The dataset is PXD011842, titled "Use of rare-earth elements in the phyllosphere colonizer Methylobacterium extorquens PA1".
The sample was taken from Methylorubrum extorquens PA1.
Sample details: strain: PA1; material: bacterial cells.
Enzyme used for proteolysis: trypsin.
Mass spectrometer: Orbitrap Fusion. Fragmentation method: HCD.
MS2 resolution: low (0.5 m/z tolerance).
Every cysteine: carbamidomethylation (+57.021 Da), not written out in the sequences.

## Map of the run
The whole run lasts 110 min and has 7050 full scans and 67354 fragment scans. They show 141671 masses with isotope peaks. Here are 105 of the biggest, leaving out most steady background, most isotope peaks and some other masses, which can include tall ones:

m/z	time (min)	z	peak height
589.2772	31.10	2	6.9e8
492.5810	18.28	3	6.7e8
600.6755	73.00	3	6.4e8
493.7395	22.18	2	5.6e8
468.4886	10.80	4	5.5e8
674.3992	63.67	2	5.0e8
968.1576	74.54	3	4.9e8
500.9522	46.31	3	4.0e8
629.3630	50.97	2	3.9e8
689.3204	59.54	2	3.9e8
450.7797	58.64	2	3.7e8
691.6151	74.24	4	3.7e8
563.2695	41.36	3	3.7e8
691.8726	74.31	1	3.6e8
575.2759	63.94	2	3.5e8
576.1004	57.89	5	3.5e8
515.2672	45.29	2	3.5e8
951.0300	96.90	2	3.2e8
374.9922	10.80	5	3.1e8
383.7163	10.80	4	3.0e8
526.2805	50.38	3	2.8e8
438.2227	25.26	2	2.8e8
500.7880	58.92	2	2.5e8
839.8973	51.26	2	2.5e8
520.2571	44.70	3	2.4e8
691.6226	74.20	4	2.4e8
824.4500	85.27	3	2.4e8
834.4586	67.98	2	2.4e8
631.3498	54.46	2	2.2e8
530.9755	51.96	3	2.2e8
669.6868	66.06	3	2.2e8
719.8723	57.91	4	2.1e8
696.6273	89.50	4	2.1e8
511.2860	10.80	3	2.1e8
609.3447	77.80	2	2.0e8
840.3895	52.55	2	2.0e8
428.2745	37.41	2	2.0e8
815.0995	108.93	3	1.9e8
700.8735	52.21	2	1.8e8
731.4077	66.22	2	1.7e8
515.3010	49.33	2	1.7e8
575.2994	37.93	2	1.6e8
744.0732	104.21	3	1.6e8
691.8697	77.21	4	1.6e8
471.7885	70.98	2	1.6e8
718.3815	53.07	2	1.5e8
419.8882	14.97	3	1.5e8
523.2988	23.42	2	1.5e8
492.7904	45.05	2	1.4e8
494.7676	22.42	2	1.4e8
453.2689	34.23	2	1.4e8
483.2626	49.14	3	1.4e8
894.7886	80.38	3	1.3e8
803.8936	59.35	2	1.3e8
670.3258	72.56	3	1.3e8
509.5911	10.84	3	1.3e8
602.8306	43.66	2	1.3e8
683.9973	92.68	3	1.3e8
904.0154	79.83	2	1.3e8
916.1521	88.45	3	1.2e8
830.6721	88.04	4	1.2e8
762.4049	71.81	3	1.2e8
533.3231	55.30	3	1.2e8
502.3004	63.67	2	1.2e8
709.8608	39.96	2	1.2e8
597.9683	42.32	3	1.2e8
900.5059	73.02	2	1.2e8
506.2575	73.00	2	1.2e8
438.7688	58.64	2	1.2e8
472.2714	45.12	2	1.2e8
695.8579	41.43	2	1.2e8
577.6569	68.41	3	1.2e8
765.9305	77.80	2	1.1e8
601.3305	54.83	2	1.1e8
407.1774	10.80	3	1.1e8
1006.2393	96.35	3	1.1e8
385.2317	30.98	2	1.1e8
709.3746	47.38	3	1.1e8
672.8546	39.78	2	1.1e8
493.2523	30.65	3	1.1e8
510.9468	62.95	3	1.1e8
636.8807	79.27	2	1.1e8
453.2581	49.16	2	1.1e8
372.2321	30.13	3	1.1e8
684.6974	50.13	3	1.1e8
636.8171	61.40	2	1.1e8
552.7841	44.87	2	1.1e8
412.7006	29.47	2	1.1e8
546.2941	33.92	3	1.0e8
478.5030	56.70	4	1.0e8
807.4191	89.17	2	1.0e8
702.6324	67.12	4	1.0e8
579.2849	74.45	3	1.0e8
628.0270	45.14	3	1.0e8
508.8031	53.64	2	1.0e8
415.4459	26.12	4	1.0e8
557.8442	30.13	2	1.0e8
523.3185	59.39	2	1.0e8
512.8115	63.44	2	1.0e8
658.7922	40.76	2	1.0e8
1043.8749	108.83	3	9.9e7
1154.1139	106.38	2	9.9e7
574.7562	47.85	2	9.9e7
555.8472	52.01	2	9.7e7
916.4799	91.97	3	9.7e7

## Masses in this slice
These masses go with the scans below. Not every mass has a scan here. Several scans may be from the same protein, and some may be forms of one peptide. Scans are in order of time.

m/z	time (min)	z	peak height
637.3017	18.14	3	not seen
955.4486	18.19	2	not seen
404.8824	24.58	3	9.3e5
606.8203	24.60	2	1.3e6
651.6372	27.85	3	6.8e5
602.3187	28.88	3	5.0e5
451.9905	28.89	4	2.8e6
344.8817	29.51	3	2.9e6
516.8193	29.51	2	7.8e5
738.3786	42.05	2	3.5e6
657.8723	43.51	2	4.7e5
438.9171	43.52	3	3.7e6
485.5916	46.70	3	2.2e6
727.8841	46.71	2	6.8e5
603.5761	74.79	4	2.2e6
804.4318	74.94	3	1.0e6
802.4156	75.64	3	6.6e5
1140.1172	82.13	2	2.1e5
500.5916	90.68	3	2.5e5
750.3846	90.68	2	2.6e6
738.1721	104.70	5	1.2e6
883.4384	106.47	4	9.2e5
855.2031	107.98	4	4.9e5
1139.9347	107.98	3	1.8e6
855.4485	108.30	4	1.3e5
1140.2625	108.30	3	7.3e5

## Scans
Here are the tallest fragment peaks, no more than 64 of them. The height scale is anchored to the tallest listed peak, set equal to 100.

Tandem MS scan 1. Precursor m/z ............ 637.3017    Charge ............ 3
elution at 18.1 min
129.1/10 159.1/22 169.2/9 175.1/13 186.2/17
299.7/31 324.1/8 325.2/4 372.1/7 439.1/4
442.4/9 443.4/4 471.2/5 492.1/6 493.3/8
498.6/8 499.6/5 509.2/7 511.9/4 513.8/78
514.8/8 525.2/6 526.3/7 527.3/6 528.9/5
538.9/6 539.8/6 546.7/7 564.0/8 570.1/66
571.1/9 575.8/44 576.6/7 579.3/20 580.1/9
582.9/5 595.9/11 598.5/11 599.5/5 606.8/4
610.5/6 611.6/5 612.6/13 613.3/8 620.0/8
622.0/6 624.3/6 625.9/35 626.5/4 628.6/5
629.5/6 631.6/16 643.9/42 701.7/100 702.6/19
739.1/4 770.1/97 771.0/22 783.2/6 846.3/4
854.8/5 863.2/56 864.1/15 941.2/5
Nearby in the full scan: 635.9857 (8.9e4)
Peaks accounted for:
ion	m/z
y1	175.1
y4	442.4
y5	598.5
y5^2	299.7
y9^2	493.3
y10^2	528.9
y11^2	579.3
y12^2	643.9
y13^2	701.7
y14^2	770.1
y14^3	513.8
y15^2	863.2
y15^3	575.8
b2	186.2
b3	372.1
b4	509.2
b5	624.3
b2-NH3	169.2
p-H2O^3	631.6
imm. W	159.1
Best match: GQWHDETAQGSDRPVAR - 99%
Source protein: DUF2188 domain-containing protein (KEC54_01345, A0A1P8QLF0, Methylorubrum extorquens)

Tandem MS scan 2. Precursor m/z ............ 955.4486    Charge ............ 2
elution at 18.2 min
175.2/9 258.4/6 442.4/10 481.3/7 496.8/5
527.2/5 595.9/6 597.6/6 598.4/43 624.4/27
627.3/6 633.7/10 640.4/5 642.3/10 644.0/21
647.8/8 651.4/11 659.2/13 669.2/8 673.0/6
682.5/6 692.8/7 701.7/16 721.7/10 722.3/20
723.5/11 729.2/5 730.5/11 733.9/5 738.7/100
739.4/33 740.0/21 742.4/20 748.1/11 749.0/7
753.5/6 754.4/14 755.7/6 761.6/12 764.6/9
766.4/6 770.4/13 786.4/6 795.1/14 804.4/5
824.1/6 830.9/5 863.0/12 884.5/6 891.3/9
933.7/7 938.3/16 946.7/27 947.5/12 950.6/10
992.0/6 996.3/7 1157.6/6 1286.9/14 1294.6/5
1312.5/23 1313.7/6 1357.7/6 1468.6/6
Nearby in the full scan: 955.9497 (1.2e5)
The same neutral mass as scan 1, at another charge and at about the same time. Recurring here: scan 1's b5, y1, y4, y5, y12^2, y13^2 and y15^2.
Peaks accounted for:
ion	m/z
y1	175.2
y4	442.4
y5	598.4
y11	1157.6
y12	1286.9
y12^2	644.0
y13^2	701.7
y15^2	863.0
b5	624.4
b6	753.5
b12	1312.5
b13	1468.6
b12-H2O	1294.6
a4	481.3
p-H2O^2	946.7
b12+i	1313.7
Best match: GQWHDETAQGSDRPVAR - 99%
Source protein: DUF2188 domain-containing protein (KEC54_01345, A0A1P8QLF0, Methylorubrum extorquens)

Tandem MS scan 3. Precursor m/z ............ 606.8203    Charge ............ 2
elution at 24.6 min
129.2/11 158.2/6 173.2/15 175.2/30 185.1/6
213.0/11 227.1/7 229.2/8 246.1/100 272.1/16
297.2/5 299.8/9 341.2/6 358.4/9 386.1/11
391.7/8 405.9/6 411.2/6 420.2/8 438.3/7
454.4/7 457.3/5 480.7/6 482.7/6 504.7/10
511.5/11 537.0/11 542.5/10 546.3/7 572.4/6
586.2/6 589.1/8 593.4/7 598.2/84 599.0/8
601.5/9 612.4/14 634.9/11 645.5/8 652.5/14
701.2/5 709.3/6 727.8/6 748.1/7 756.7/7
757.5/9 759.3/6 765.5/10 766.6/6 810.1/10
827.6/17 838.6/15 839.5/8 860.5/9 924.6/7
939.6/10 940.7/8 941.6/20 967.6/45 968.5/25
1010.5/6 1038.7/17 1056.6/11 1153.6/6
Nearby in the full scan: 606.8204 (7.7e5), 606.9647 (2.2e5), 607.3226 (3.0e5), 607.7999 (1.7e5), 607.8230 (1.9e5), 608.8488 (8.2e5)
Peaks accounted for:
ion	m/z
y1	175.2
y2	246.1
y5	601.5
y7	827.6
y8	941.6
y9	1056.6
b2	272.1
b3	386.1
b5	612.4
b7	838.6
b8	967.6
b9	1038.7
y1-NH3	158.2
y2-NH3	229.2
y8-NH3	924.6
a1	129.2
a8	939.6
a3 or y3-NH3	358.4
p-H2O^2	598.2
b7+i	839.5
b8+i	968.5
Best match: RDNPELIEAR - 99%
Source protein: UDP-N-acetylmuramate--L-alanine ligase (murC, A9VWV4, Methylorubrum extorquens)

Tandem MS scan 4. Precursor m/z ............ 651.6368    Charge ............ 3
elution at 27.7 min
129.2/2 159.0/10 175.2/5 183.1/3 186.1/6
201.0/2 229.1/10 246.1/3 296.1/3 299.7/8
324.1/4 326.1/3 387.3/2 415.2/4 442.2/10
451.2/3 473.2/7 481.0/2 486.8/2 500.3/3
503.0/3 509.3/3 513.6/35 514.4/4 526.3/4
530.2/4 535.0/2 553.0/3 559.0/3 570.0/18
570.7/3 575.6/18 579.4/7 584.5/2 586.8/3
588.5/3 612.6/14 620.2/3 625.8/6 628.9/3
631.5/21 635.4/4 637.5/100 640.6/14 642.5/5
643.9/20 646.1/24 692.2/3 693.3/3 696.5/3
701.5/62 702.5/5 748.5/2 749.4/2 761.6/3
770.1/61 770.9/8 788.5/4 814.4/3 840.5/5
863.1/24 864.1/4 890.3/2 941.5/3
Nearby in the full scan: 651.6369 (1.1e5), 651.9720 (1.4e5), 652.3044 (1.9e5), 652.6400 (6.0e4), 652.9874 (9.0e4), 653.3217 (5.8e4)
Compared with scan 1, this peptide measures about 43.01 Da heavier. The peaks in common include that scan's y4, y11^2, y12^2, y13^2, y14^2, y14^3, y15^2 and y15^3. Shifted by that mass: scan 1's b2 to 229.1, b3 to 415.2.
Peaks accounted for:
ion	m/z
y1	175.2
y2	246.1
y4	442.2
y11^2	579.4
y12^2	643.9
y13^2	701.5
y14^2	770.1
y14^3	513.6
y15^2	863.1
y15^3	575.6
b2	229.1
b3	415.2
imm. W	159.0
Best match: [Carbamyl]-GQWHDETAQGSDRPVAR - 65%
Source protein: DUF2188 domain-containing protein (KEC54_01345, A0A1P8QLF0, Methylorubrum extorquens), if the peptide is right

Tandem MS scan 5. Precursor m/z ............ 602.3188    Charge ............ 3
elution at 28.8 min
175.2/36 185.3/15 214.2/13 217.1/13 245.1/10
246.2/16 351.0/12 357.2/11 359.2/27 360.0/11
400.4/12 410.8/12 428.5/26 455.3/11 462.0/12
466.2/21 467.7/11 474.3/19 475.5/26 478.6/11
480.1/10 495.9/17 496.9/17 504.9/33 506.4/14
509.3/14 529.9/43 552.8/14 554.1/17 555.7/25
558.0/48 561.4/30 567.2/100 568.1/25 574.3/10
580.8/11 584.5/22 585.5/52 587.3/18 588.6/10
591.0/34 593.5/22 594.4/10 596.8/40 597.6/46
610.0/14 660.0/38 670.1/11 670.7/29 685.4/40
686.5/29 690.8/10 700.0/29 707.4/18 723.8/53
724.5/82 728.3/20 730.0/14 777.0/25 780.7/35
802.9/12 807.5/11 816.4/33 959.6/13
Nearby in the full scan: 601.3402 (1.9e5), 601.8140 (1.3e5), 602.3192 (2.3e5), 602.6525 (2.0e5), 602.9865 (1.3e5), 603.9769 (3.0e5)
Peaks accounted for:
ion	m/z
y1	175.2
y2	246.2
y3	359.2
y4	474.3
y10^2	585.5
y12^2	670.7
b4	466.2
b7	707.4
b8^2	410.8
b9^2	475.5
b13^2	723.8
b14^2	780.7
b15^2	816.4
Best match: GHRDAVALERPEDLAR - 99%
Source protein: UDP-N-acetylmuramate--L-alanine ligase (murC, A9VWV4, Methylorubrum extorquens)

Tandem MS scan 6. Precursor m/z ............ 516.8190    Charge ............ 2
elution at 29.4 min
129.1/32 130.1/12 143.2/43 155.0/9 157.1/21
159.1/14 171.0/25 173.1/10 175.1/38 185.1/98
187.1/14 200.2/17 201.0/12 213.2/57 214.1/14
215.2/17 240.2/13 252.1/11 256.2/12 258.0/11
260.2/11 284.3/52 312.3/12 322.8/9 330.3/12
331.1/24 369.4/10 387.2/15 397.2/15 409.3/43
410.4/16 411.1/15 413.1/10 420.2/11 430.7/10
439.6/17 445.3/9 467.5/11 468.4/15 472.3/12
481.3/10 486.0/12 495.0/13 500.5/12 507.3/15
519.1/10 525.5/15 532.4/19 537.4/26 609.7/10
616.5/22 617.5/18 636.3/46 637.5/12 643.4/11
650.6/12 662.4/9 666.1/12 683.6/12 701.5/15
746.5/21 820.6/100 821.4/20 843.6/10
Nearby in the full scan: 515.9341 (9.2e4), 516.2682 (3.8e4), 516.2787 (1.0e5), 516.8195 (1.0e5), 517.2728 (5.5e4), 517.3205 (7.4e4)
Peaks accounted for:
ion	m/z
y1	175.1
y2	312.3
y3	409.3
y4	537.4
y5	636.3
y7	820.6
y8^2	467.5
b2	213.2
b3	284.3
b4	397.2
y1-H2O	157.1
a2	185.1
a3	256.2
y3+i	410.4
y5+i	637.5
y7+i	821.4
Best match: VIAIVQPHR - 99%
Source protein: UDP-N-acetylmuramate--L-alanine ligase (murC, A9VWV4, Methylorubrum extorquens)

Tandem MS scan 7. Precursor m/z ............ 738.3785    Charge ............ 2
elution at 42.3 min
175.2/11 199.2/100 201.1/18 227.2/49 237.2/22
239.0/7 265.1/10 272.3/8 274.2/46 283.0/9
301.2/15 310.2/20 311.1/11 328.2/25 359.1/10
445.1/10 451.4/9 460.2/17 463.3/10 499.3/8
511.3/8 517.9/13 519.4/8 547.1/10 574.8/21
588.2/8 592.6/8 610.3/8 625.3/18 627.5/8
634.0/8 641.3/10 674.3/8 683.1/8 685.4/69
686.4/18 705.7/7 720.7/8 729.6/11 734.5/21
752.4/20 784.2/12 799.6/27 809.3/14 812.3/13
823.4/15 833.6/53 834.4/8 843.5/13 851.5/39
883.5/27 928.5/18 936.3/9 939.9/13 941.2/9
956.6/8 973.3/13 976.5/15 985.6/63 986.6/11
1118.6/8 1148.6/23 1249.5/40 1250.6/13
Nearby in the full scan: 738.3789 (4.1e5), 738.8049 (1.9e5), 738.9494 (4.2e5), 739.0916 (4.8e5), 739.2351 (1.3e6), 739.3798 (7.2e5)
Peaks accounted for:
ion	m/z
y1	175.2
y2	274.2
y4	460.2
y5	588.2
y6	685.4
y7	799.6
y8	928.5
y9	985.6
y10	1148.6
y10^2	574.8
y11	1249.5
y11^2	625.3
b2	227.2
b3	328.2
b3-H2O	310.2
a2	199.2
a4	463.3
p-H2O^2	729.6
y6+i	686.4
y9+i	986.6
y11+i	1250.6
Best match: IITYGENPQADVR - 99%
Source protein: UDP-N-acetylmuramate--L-alanine ligase (murC, A9VWV4, Methylorubrum extorquens)

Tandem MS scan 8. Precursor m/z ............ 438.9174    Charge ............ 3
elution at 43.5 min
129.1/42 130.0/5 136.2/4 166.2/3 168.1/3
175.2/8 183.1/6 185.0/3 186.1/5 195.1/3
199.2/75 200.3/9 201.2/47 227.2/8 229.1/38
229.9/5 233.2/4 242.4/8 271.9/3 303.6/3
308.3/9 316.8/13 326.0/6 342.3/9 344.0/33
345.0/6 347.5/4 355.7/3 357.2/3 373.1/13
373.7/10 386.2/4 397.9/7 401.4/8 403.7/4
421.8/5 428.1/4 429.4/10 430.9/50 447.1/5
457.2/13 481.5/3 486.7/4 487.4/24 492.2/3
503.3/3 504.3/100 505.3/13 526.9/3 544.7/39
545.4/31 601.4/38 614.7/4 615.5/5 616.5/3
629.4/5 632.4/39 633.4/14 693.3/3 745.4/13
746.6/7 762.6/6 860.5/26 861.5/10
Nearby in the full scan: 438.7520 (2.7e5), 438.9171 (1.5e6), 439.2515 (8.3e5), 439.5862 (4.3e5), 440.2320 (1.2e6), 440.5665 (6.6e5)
Peaks accounted for:
ion	m/z
y1	175.2
y5	504.3
y6	632.4
y6^2	316.8
y7	745.4
y7^2	373.7
y8	860.5
y8^2	430.9
y9^2	487.4
y10^2	544.7
y11^2	601.4
b2	227.2
a2	199.2
b3 or b6^2	342.3
y5+i	505.3
y6+i	633.4
y7+i	746.6
y8+i	861.5
Best match: LIDIDLKGGQSR - 99%
Source protein: UDP-N-acetylmuramate--L-alanine ligase (murC, A9VWV4, Methylorubrum extorquens)

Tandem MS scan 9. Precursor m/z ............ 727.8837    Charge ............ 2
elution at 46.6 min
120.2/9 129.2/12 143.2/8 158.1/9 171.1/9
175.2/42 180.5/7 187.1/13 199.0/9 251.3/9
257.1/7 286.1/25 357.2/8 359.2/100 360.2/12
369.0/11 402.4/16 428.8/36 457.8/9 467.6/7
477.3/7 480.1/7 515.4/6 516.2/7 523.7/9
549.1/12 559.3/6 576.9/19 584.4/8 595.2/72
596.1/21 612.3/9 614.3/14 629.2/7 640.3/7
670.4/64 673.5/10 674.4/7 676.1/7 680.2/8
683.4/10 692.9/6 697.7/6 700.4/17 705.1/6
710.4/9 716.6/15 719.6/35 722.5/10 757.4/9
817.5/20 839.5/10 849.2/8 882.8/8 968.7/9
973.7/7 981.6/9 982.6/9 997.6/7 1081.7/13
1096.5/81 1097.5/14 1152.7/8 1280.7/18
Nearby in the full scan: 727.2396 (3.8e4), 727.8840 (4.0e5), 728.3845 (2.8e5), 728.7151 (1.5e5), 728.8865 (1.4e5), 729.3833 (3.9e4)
Relative to scan 5, this peptide measures about 350.18 Da lighter. Shared peaks include that scan's y1, y3 and y12^2. Shifted by that mass: that scan's b7 to 357.2 (b4 here).
Peaks accounted for:
ion	m/z
y1	175.2
y3	359.2
y6	700.4
y7^2	428.8
y12^2	670.4
b2	187.1
b3	286.1
b4	357.2
b9	981.6
b10	1096.5
b12	1280.7
y1-NH3	158.1
y6-NH3	683.4
y7-NH3	839.5
y3+i	360.2
b10+i	1097.5
Best match: DAVALERPEDLAR - 99%
Source protein: UDP-N-acetylmuramate--L-alanine ligase (murC, A9VWV4, Methylorubrum extorquens)

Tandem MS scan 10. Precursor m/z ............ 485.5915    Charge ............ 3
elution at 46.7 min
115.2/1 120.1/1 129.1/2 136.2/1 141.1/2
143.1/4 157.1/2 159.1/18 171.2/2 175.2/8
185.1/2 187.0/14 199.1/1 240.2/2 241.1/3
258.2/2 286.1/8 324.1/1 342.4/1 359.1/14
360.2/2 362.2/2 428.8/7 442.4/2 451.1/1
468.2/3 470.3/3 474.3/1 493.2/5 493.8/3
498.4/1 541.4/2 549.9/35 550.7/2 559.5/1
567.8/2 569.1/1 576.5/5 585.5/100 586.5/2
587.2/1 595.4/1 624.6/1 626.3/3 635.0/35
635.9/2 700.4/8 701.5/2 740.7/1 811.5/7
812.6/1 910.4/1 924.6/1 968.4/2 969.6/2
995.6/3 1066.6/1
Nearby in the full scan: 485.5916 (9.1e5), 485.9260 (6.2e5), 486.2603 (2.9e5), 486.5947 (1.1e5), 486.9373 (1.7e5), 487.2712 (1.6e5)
The same neutral mass as scan 9, in a different charge state and at about the same time. Recurring here: scan 9's b2, b3, y1, y3, y6 and y7^2.
Peaks accounted for:
ion	m/z
y1	175.2
y3	359.1
y6	700.4
y7^2	428.8
y8^2	493.2
y9^2	549.9
y10^2	585.5
y11^2	635.0
b2	187.0
b3	286.1
b5	470.3
y1-H2O	157.1
y8-NH3	968.4
y10-H2O^2	576.5
a2	159.1
y3+i	360.2
y6+i	701.5
Best match: DAVALERPEDLAR - 99%
Source protein: UDP-N-acetylmuramate--L-alanine ligase (murC, A9VWV4, Methylorubrum extorquens)

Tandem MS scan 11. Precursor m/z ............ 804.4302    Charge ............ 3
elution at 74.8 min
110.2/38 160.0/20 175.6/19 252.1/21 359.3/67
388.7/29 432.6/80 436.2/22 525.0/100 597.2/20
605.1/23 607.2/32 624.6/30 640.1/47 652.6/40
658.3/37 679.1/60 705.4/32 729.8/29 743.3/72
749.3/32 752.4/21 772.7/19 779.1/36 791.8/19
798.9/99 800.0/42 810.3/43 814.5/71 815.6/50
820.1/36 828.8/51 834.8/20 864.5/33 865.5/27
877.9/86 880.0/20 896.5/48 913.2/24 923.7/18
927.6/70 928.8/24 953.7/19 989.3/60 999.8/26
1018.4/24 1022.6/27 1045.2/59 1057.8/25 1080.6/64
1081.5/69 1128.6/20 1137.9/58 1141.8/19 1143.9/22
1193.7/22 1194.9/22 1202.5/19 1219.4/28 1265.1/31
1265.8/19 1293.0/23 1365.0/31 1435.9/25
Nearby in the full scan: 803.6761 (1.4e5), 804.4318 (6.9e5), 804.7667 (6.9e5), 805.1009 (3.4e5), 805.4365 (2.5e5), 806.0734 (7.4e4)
Peaks accounted for:
ion	m/z
y3	359.3
y6	658.3
y8	814.5
y9	927.6
y11	1193.7
y16^2	810.3
y21^2	1045.2
y22^2	1080.6
y23^2	1137.9
b2	252.1
b4	436.2
b9	864.5
b9^2	432.6
b11^2	525.0
b15^2	743.3
b18^2	877.9
y23-H2O^2	1128.6
b21-H2O^2	1018.4
imm. H	110.2
y9+i	928.8
Best match: HNALNATAALAVAHELGVPSDAIR - 99%
Source protein: UDP-N-acetylmuramate--L-alanine ligase (murC, A9VWV4, Methylorubrum extorquens)

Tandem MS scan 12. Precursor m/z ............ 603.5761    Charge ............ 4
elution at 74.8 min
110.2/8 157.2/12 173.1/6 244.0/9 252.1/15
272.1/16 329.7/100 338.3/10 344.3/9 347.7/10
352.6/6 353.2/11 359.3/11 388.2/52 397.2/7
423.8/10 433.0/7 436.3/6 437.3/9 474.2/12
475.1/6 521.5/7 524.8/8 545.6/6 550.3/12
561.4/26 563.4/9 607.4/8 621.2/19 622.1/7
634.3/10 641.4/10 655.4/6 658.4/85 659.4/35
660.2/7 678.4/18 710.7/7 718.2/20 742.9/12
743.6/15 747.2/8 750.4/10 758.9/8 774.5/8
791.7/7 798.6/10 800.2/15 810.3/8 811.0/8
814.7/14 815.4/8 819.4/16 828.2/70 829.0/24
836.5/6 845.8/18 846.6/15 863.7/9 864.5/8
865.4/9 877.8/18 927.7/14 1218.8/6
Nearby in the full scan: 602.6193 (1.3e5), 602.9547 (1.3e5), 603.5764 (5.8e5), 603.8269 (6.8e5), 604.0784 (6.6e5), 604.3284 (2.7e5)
Same neutral mass as scan 11, in a different charge state and at about the same time. Recurring here: scan 11's b11^2, b15^2, b18^2, y3, y6, y8, y9 and y16^2.
Peaks accounted for:
ion	m/z
y3	359.3
y4	474.2
y5	561.4
y6	658.4
y6^2	329.7
y8	814.7
y9	927.7
y14^2	718.2
y15^2	774.5
y16^2	810.3
y17^2	845.8
y23^3	758.9
b2	252.1
b4	436.3
b5	550.3
b6	621.2
b8^2	397.2
b9^2	433.0
b11^2	524.8
b13	1218.8
b14^2	678.4
b15^2	742.9
b17^2	828.2
b18^2	877.8
y1-H2O	157.2
y6-NH3	641.4
b8-H2O^2	388.2
b9-H2O	846.6
b6+i	622.1
y6+i	659.4
Best match: HNALNATAALAVAHELGVPSDAIR - 99%
Source protein: UDP-N-acetylmuramate--L-alanine ligase (murC, A9VWV4, Methylorubrum extorquens)

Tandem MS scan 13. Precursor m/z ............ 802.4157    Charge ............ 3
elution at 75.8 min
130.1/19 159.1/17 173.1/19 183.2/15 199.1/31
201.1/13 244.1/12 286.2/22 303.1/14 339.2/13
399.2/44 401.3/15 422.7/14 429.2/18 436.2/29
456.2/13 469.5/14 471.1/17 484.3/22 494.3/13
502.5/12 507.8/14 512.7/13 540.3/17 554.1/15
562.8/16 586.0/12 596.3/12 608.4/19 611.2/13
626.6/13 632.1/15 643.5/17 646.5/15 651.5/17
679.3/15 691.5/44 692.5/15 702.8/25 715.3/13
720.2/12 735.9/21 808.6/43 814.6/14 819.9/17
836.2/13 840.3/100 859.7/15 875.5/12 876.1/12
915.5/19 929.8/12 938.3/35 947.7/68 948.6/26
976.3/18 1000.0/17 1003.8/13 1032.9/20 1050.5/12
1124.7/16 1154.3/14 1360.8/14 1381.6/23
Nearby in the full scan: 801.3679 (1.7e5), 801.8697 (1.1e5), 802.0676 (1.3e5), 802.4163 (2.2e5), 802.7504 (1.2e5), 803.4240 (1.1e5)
Peaks accounted for: none made
Best match: not identified

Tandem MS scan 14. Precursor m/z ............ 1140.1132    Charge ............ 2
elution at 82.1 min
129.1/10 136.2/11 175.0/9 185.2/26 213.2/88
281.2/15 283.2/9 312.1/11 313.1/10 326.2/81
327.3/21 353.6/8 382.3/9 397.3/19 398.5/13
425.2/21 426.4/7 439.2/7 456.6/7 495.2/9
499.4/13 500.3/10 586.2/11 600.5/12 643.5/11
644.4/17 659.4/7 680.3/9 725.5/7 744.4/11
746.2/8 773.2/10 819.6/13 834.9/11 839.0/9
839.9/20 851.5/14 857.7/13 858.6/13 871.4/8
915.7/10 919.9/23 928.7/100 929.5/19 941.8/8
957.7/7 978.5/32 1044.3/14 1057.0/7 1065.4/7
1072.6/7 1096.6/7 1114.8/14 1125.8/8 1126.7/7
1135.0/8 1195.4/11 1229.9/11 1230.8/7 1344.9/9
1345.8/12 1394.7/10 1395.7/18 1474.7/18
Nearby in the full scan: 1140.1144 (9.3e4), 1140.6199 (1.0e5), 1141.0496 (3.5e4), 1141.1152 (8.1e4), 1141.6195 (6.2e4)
Peaks accounted for:
ion	m/z
y1	175.0
y4	499.4
y5	586.2
y6	643.5
y7	744.4
y8	857.7
y11	1114.8
y12	1229.9
y13	1344.9
b2	213.2
b3	326.2
b4	425.2
y11-H2O	1096.6
a2	185.2
a4	397.3
b4+i	426.4
y12+i	1230.8
Best match: IVLVPGQVEDDASVLTGSPQVR - 99%
Source protein: Capsular biosynthesis protein (KEC54_14355, A0AAX3W8S1, Methylorubrum extorquens)

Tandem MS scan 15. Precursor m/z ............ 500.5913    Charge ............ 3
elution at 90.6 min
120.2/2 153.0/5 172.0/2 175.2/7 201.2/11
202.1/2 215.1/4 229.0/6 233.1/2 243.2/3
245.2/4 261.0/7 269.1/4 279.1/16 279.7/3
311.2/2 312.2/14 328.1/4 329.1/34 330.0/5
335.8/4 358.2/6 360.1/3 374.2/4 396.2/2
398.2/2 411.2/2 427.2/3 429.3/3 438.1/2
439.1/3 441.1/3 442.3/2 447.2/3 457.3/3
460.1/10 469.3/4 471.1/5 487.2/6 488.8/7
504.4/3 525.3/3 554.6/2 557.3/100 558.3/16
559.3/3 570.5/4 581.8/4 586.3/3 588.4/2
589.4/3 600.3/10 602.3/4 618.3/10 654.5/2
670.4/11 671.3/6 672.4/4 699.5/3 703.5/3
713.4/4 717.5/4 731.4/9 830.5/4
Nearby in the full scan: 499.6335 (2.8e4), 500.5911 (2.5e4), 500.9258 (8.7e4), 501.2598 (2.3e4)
Peaks accounted for:
ion	m/z
y1	175.2
y3	329.1
y4	460.1
y5	557.3
y5^2	279.1
y6	670.4
y6^2	335.8
b2	261.0
b3	374.2
b5	618.3
b6	731.4
b7	830.5
y3-H2O	311.2
y3-NH3	312.2
b5-H2O	600.3
b6-H2O	713.4
a2	233.1
y5+i	558.3
y6+i	671.3
Best match: MEIEDLVLPMPGR - 99%
Source protein: UDP-N-acetylmuramate--L-alanine ligase (murC, A9VWV4, Methylorubrum extorquens)

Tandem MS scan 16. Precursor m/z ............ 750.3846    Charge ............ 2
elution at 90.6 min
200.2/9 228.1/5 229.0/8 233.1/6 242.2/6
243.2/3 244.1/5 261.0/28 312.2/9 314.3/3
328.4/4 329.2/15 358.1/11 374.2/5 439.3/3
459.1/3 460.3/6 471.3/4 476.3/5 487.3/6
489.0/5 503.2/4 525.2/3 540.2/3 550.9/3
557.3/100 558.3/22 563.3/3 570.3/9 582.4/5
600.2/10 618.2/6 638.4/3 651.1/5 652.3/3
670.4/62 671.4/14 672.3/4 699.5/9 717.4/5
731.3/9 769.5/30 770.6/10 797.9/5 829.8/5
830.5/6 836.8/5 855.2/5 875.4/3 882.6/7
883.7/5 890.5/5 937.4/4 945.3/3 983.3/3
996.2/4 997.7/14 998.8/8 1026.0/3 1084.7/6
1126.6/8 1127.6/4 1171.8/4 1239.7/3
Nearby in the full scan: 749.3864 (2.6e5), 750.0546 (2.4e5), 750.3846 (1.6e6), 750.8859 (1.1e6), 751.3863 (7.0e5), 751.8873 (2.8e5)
The same neutral mass as scan 15, in a different charge state and at about the same time. Recurring here: scan 15's b3, b5, b6, b7, y3, y4, y5 and y6.
Peaks accounted for:
ion	m/z
y3	329.2
y4	460.3
y5	557.3
y6	670.4
y7	769.5
y8	882.6
y9	997.7
y10	1126.6
y11	1239.7
b2	261.0
b3	374.2
b4	503.2
b5	618.2
b6	731.3
b7	830.5
b10	1171.8
y3-NH3	312.2
y5-NH3	540.2
b5-H2O	600.2
a2	233.1
y5+i	558.3
y6+i	671.4
y7+i	770.6
y9+i	998.8
y10+i	1127.6
Best match: MEIEDLVLPMPGR - 99%
Source protein: UDP-N-acetylmuramate--L-alanine ligase (murC, A9VWV4, Methylorubrum extorquens)

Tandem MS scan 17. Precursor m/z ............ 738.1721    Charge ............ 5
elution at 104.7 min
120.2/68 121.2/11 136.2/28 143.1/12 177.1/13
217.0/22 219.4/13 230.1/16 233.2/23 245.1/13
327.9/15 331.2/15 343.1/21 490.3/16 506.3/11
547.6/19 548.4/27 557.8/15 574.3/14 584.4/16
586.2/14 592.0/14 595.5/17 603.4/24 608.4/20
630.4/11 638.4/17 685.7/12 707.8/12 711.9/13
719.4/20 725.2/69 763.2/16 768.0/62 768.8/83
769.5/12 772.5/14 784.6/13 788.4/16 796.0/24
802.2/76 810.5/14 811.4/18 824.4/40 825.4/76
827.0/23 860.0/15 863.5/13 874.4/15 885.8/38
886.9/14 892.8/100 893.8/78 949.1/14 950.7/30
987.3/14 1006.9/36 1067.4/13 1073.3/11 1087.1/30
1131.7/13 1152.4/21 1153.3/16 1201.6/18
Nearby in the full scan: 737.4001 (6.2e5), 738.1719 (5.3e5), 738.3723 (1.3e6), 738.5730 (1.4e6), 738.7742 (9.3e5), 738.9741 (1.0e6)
Peaks accounted for:
ion	m/z
y2	331.2
y6	825.4
y14^2	824.4
y15^2	892.8
y15^3	595.5
y17^2	1006.9
y18^3	725.2
y19^2	1152.4
y19^3	768.8
y20^2	1201.6
y22^3	874.4
b4	490.3
b5	603.4
b9	1067.4
b5-NH3	586.2
a2	233.2
imm. F	120.2
imm. Y	136.2
Best match: FIDNIPFYGFAVMCIDHPIVQDLVGHIEDRR - 99%
Source protein: UDP-N-acetylmuramate--L-alanine ligase (murC, A9VWV4, Methylorubrum extorquens)

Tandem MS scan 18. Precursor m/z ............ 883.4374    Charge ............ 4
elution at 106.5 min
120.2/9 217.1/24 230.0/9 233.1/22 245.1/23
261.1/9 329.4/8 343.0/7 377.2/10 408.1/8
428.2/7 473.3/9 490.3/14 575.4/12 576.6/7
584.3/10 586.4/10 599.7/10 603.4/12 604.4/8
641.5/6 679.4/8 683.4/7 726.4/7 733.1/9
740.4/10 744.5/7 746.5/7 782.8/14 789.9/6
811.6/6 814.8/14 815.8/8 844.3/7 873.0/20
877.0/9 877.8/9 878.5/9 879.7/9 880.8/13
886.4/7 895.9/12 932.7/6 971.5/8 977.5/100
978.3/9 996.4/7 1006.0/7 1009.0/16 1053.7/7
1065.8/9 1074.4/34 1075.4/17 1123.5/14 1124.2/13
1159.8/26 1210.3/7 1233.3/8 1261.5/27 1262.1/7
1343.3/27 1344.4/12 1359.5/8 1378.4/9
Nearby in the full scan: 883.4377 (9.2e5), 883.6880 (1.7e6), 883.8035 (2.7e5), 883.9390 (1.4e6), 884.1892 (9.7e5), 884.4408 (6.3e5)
Compared with scan 17, this peptide measures about 156.10 Da lighter. Shared peaks include that scan's b4 and b5. Moved by the same mass, divided by the ion's charge: that scan's y19^2 to 1074.4 (y18^2 here), y20^2 to 1123.5 (y19^2 here).
Peaks accounted for:
ion	m/z
y6	726.4
y9	1053.7
y18^2	1074.4
y19^2	1123.5
y22^2	1261.5
b2	261.1
b4	490.3
b5	603.4
b4-NH3	473.3
b6-NH3	683.4
a2	233.1
a5	575.4
imm. F	120.2
Best match: FIDNIPFYGFAVMCIDHPIVQDLVGHIEDR - 90%
Source protein: UDP-N-acetylmuramate--L-alanine ligase (murC, A9VWV4, Methylorubrum extorquens)

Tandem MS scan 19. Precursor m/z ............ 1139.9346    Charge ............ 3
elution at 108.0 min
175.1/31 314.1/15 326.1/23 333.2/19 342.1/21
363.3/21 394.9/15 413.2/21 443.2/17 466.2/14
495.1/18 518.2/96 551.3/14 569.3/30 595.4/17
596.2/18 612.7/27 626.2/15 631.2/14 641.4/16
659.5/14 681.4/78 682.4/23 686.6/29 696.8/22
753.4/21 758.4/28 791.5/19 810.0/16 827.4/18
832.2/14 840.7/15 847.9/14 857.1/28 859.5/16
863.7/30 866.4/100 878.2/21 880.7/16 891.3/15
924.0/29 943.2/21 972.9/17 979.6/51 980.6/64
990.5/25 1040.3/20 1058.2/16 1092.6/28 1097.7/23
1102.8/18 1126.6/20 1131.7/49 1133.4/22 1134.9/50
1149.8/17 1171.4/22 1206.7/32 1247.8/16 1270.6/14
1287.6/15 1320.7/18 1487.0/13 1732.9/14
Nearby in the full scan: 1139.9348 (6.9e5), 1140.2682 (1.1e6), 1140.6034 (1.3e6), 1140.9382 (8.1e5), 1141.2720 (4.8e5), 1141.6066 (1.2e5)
Peaks accounted for:
ion	m/z
y5	518.2
y6	681.4
y9	979.6
y10	1092.6
y12	1206.7
y13	1320.7
b11	1102.8
b23^2	1134.9
y3-H2O	342.1
y4-H2O	443.2
y11-H2O	1131.7
y17-H2O^2	857.1
b13-H2O	1270.6
b22-H2O^2	1097.7
y1 or a2	175.1
y8 or y17^2	866.4
y11 or y23-H2O^2	1149.8
y6+i	682.4
Best match: TTTTSLVATLLDAGNLDPTVINGGIINAYGTNAR - 90%
Source protein: UDP-N-acetylmuramate--L-alanine ligase (murC, A9VWV4, Methylorubrum extorquens)

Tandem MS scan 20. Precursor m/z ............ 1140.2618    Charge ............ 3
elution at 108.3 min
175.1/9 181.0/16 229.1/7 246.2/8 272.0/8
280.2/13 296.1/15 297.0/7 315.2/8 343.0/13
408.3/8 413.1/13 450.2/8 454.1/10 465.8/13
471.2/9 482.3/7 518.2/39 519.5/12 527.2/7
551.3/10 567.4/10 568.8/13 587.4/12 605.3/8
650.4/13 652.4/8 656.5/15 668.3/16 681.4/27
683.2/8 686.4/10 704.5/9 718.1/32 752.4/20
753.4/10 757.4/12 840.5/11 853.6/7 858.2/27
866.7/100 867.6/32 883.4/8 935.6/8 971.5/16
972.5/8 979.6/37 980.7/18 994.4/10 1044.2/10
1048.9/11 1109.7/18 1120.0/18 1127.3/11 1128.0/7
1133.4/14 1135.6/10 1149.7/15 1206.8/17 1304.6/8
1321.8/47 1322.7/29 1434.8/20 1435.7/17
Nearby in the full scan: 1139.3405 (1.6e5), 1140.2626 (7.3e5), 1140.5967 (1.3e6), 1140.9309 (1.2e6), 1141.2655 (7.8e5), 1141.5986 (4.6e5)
Compared with scan 19, the neutral mass is about 0.98 Da heavier. The peaks in common include scan 19's y5, y6 and y9.
Peaks accounted for:
ion	m/z
y1	175.1
y2	246.2
y5	518.2
y6	681.4
y7	752.4
y9	979.6
y11	1149.7
y13	1321.8
y14	1434.8
y14^2	718.1
y17^2	866.7
b6	605.3
b7	704.5
b23^2	1135.6
y2-NH3	229.1
y13-NH3	1304.6
b6-H2O	587.4
b7-H2O	686.4
b8-H2O	757.4
b10-H2O or y19-H2O^2	971.5
y12 or y24-H2O^2	1206.8
y7+i	753.4
y14+i	1435.7
Best match: TTTTSLVATLLDAGNLDPTVIN[Deamidated]GGIINAYGTNAR - 90%
Source protein: UDP-N-acetylmuramate--L-alanine ligase (murC, A9VWV4, Methylorubrum extorquens)

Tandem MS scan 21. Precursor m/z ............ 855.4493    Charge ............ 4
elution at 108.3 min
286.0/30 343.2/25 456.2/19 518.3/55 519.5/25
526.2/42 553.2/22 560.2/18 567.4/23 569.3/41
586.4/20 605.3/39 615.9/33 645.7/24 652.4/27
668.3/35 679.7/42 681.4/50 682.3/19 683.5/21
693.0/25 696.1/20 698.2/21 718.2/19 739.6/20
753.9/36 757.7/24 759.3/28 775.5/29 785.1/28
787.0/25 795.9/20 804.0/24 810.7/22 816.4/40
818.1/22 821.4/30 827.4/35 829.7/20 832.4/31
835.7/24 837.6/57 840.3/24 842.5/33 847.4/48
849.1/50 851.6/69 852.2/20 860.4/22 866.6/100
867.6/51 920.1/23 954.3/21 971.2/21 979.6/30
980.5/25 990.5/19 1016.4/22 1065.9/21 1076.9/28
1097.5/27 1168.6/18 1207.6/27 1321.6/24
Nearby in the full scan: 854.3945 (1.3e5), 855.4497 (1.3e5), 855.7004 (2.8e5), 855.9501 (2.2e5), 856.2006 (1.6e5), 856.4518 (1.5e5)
Peaks accounted for:
ion	m/z
y5	518.3
y6	681.4
y12	1207.6
y13	1321.6
y14^2	718.2
y16^2	818.1
y17^2	866.6
b6	605.3
b8	775.5
y3-NH3	343.2
b17-H2O^2	835.7
y5+i	519.5
y6+i	682.3
Best match: TTTTSLVATLLDAGNLDPTVINGGIIN[Deamidated]AYGTNAR - 45%; alternatively TTTTSLVATLLDAGNLDPTVIN[Deamidated]GGIINAYGTNAR - 35%
Source protein: UDP-N-acetylmuramate--L-alanine ligase (murC, A9VWV4, Methylorubrum extorquens), if the peptide is right

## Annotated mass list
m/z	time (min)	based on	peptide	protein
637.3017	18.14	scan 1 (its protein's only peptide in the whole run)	GQWHDETAQGSDRPVAR	DUF2188 domain-containing protein (A0A1P8QLF0) (rests on one peptide)
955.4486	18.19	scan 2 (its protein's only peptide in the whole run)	GQWHDETAQGSDRPVAR	DUF2188 domain-containing protein (A0A1P8QLF0) (rests on one peptide)
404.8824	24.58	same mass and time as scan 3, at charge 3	RDNPELIEAR	murC
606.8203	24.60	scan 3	RDNPELIEAR	murC
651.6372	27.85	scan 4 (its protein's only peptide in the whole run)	[Carbamyl]-GQWHDETAQGSDRPVAR (uncertain)	DUF2188 domain-containing protein (A0A1P8QLF0), if the peptide is right (rests on one peptide)
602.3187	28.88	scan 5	GHRDAVALERPEDLAR	murC
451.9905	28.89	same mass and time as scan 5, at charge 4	GHRDAVALERPEDLAR	murC
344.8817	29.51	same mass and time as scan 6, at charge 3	VIAIVQPHR	murC
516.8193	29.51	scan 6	VIAIVQPHR	murC
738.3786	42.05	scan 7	IITYGENPQADVR	murC
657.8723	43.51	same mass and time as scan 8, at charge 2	LIDIDLKGGQSR	murC
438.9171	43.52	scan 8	LIDIDLKGGQSR	murC
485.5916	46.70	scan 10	DAVALERPEDLAR	murC
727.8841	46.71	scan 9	DAVALERPEDLAR	murC
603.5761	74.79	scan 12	HNALNATAALAVAHELGVPSDAIR	murC
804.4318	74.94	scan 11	HNALNATAALAVAHELGVPSDAIR	murC
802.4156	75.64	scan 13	unassigned	-
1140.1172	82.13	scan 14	IVLVPGQVEDDASVLTGSPQVR	Capsular biosynthesis protein (A0AAX3W8S1)
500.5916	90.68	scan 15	MEIEDLVLPMPGR	murC
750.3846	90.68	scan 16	MEIEDLVLPMPGR	murC
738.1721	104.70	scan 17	FIDNIPFYGFAVMCIDHPIVQDLVGHIEDRR	murC
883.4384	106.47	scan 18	FIDNIPFYGFAVMCIDHPIVQDLVGHIEDR	murC
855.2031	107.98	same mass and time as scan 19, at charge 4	TTTTSLVATLLDAGNLDPTVINGGIINAYGTNAR	murC
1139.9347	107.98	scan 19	TTTTSLVATLLDAGNLDPTVINGGIINAYGTNAR	murC
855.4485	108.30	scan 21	TTTTSLVATLLDAGNLDPTVINGGIIN[Deamidated]AYGTNAR (only a guess)	murC, if the peptide is right
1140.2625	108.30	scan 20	TTTTSLVATLLDAGNLDPTVIN[Deamidated]GGIINAYGTNAR	murC

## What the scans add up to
- Scans 3, 5, 6, 7, 8, 9, 10, 11, 12, 15, 16, 17, 18, 19 and 20: 11 peptides of UDP-N-acetylmuramate--L-alanine ligase (murC, A9VWV4, Methylorubrum extorquens). These scans cover residues 78-87, 119-152, 204-259, 273-309, 359-367 and 417-432 of its 468 residues. Scan 21 may belong here too.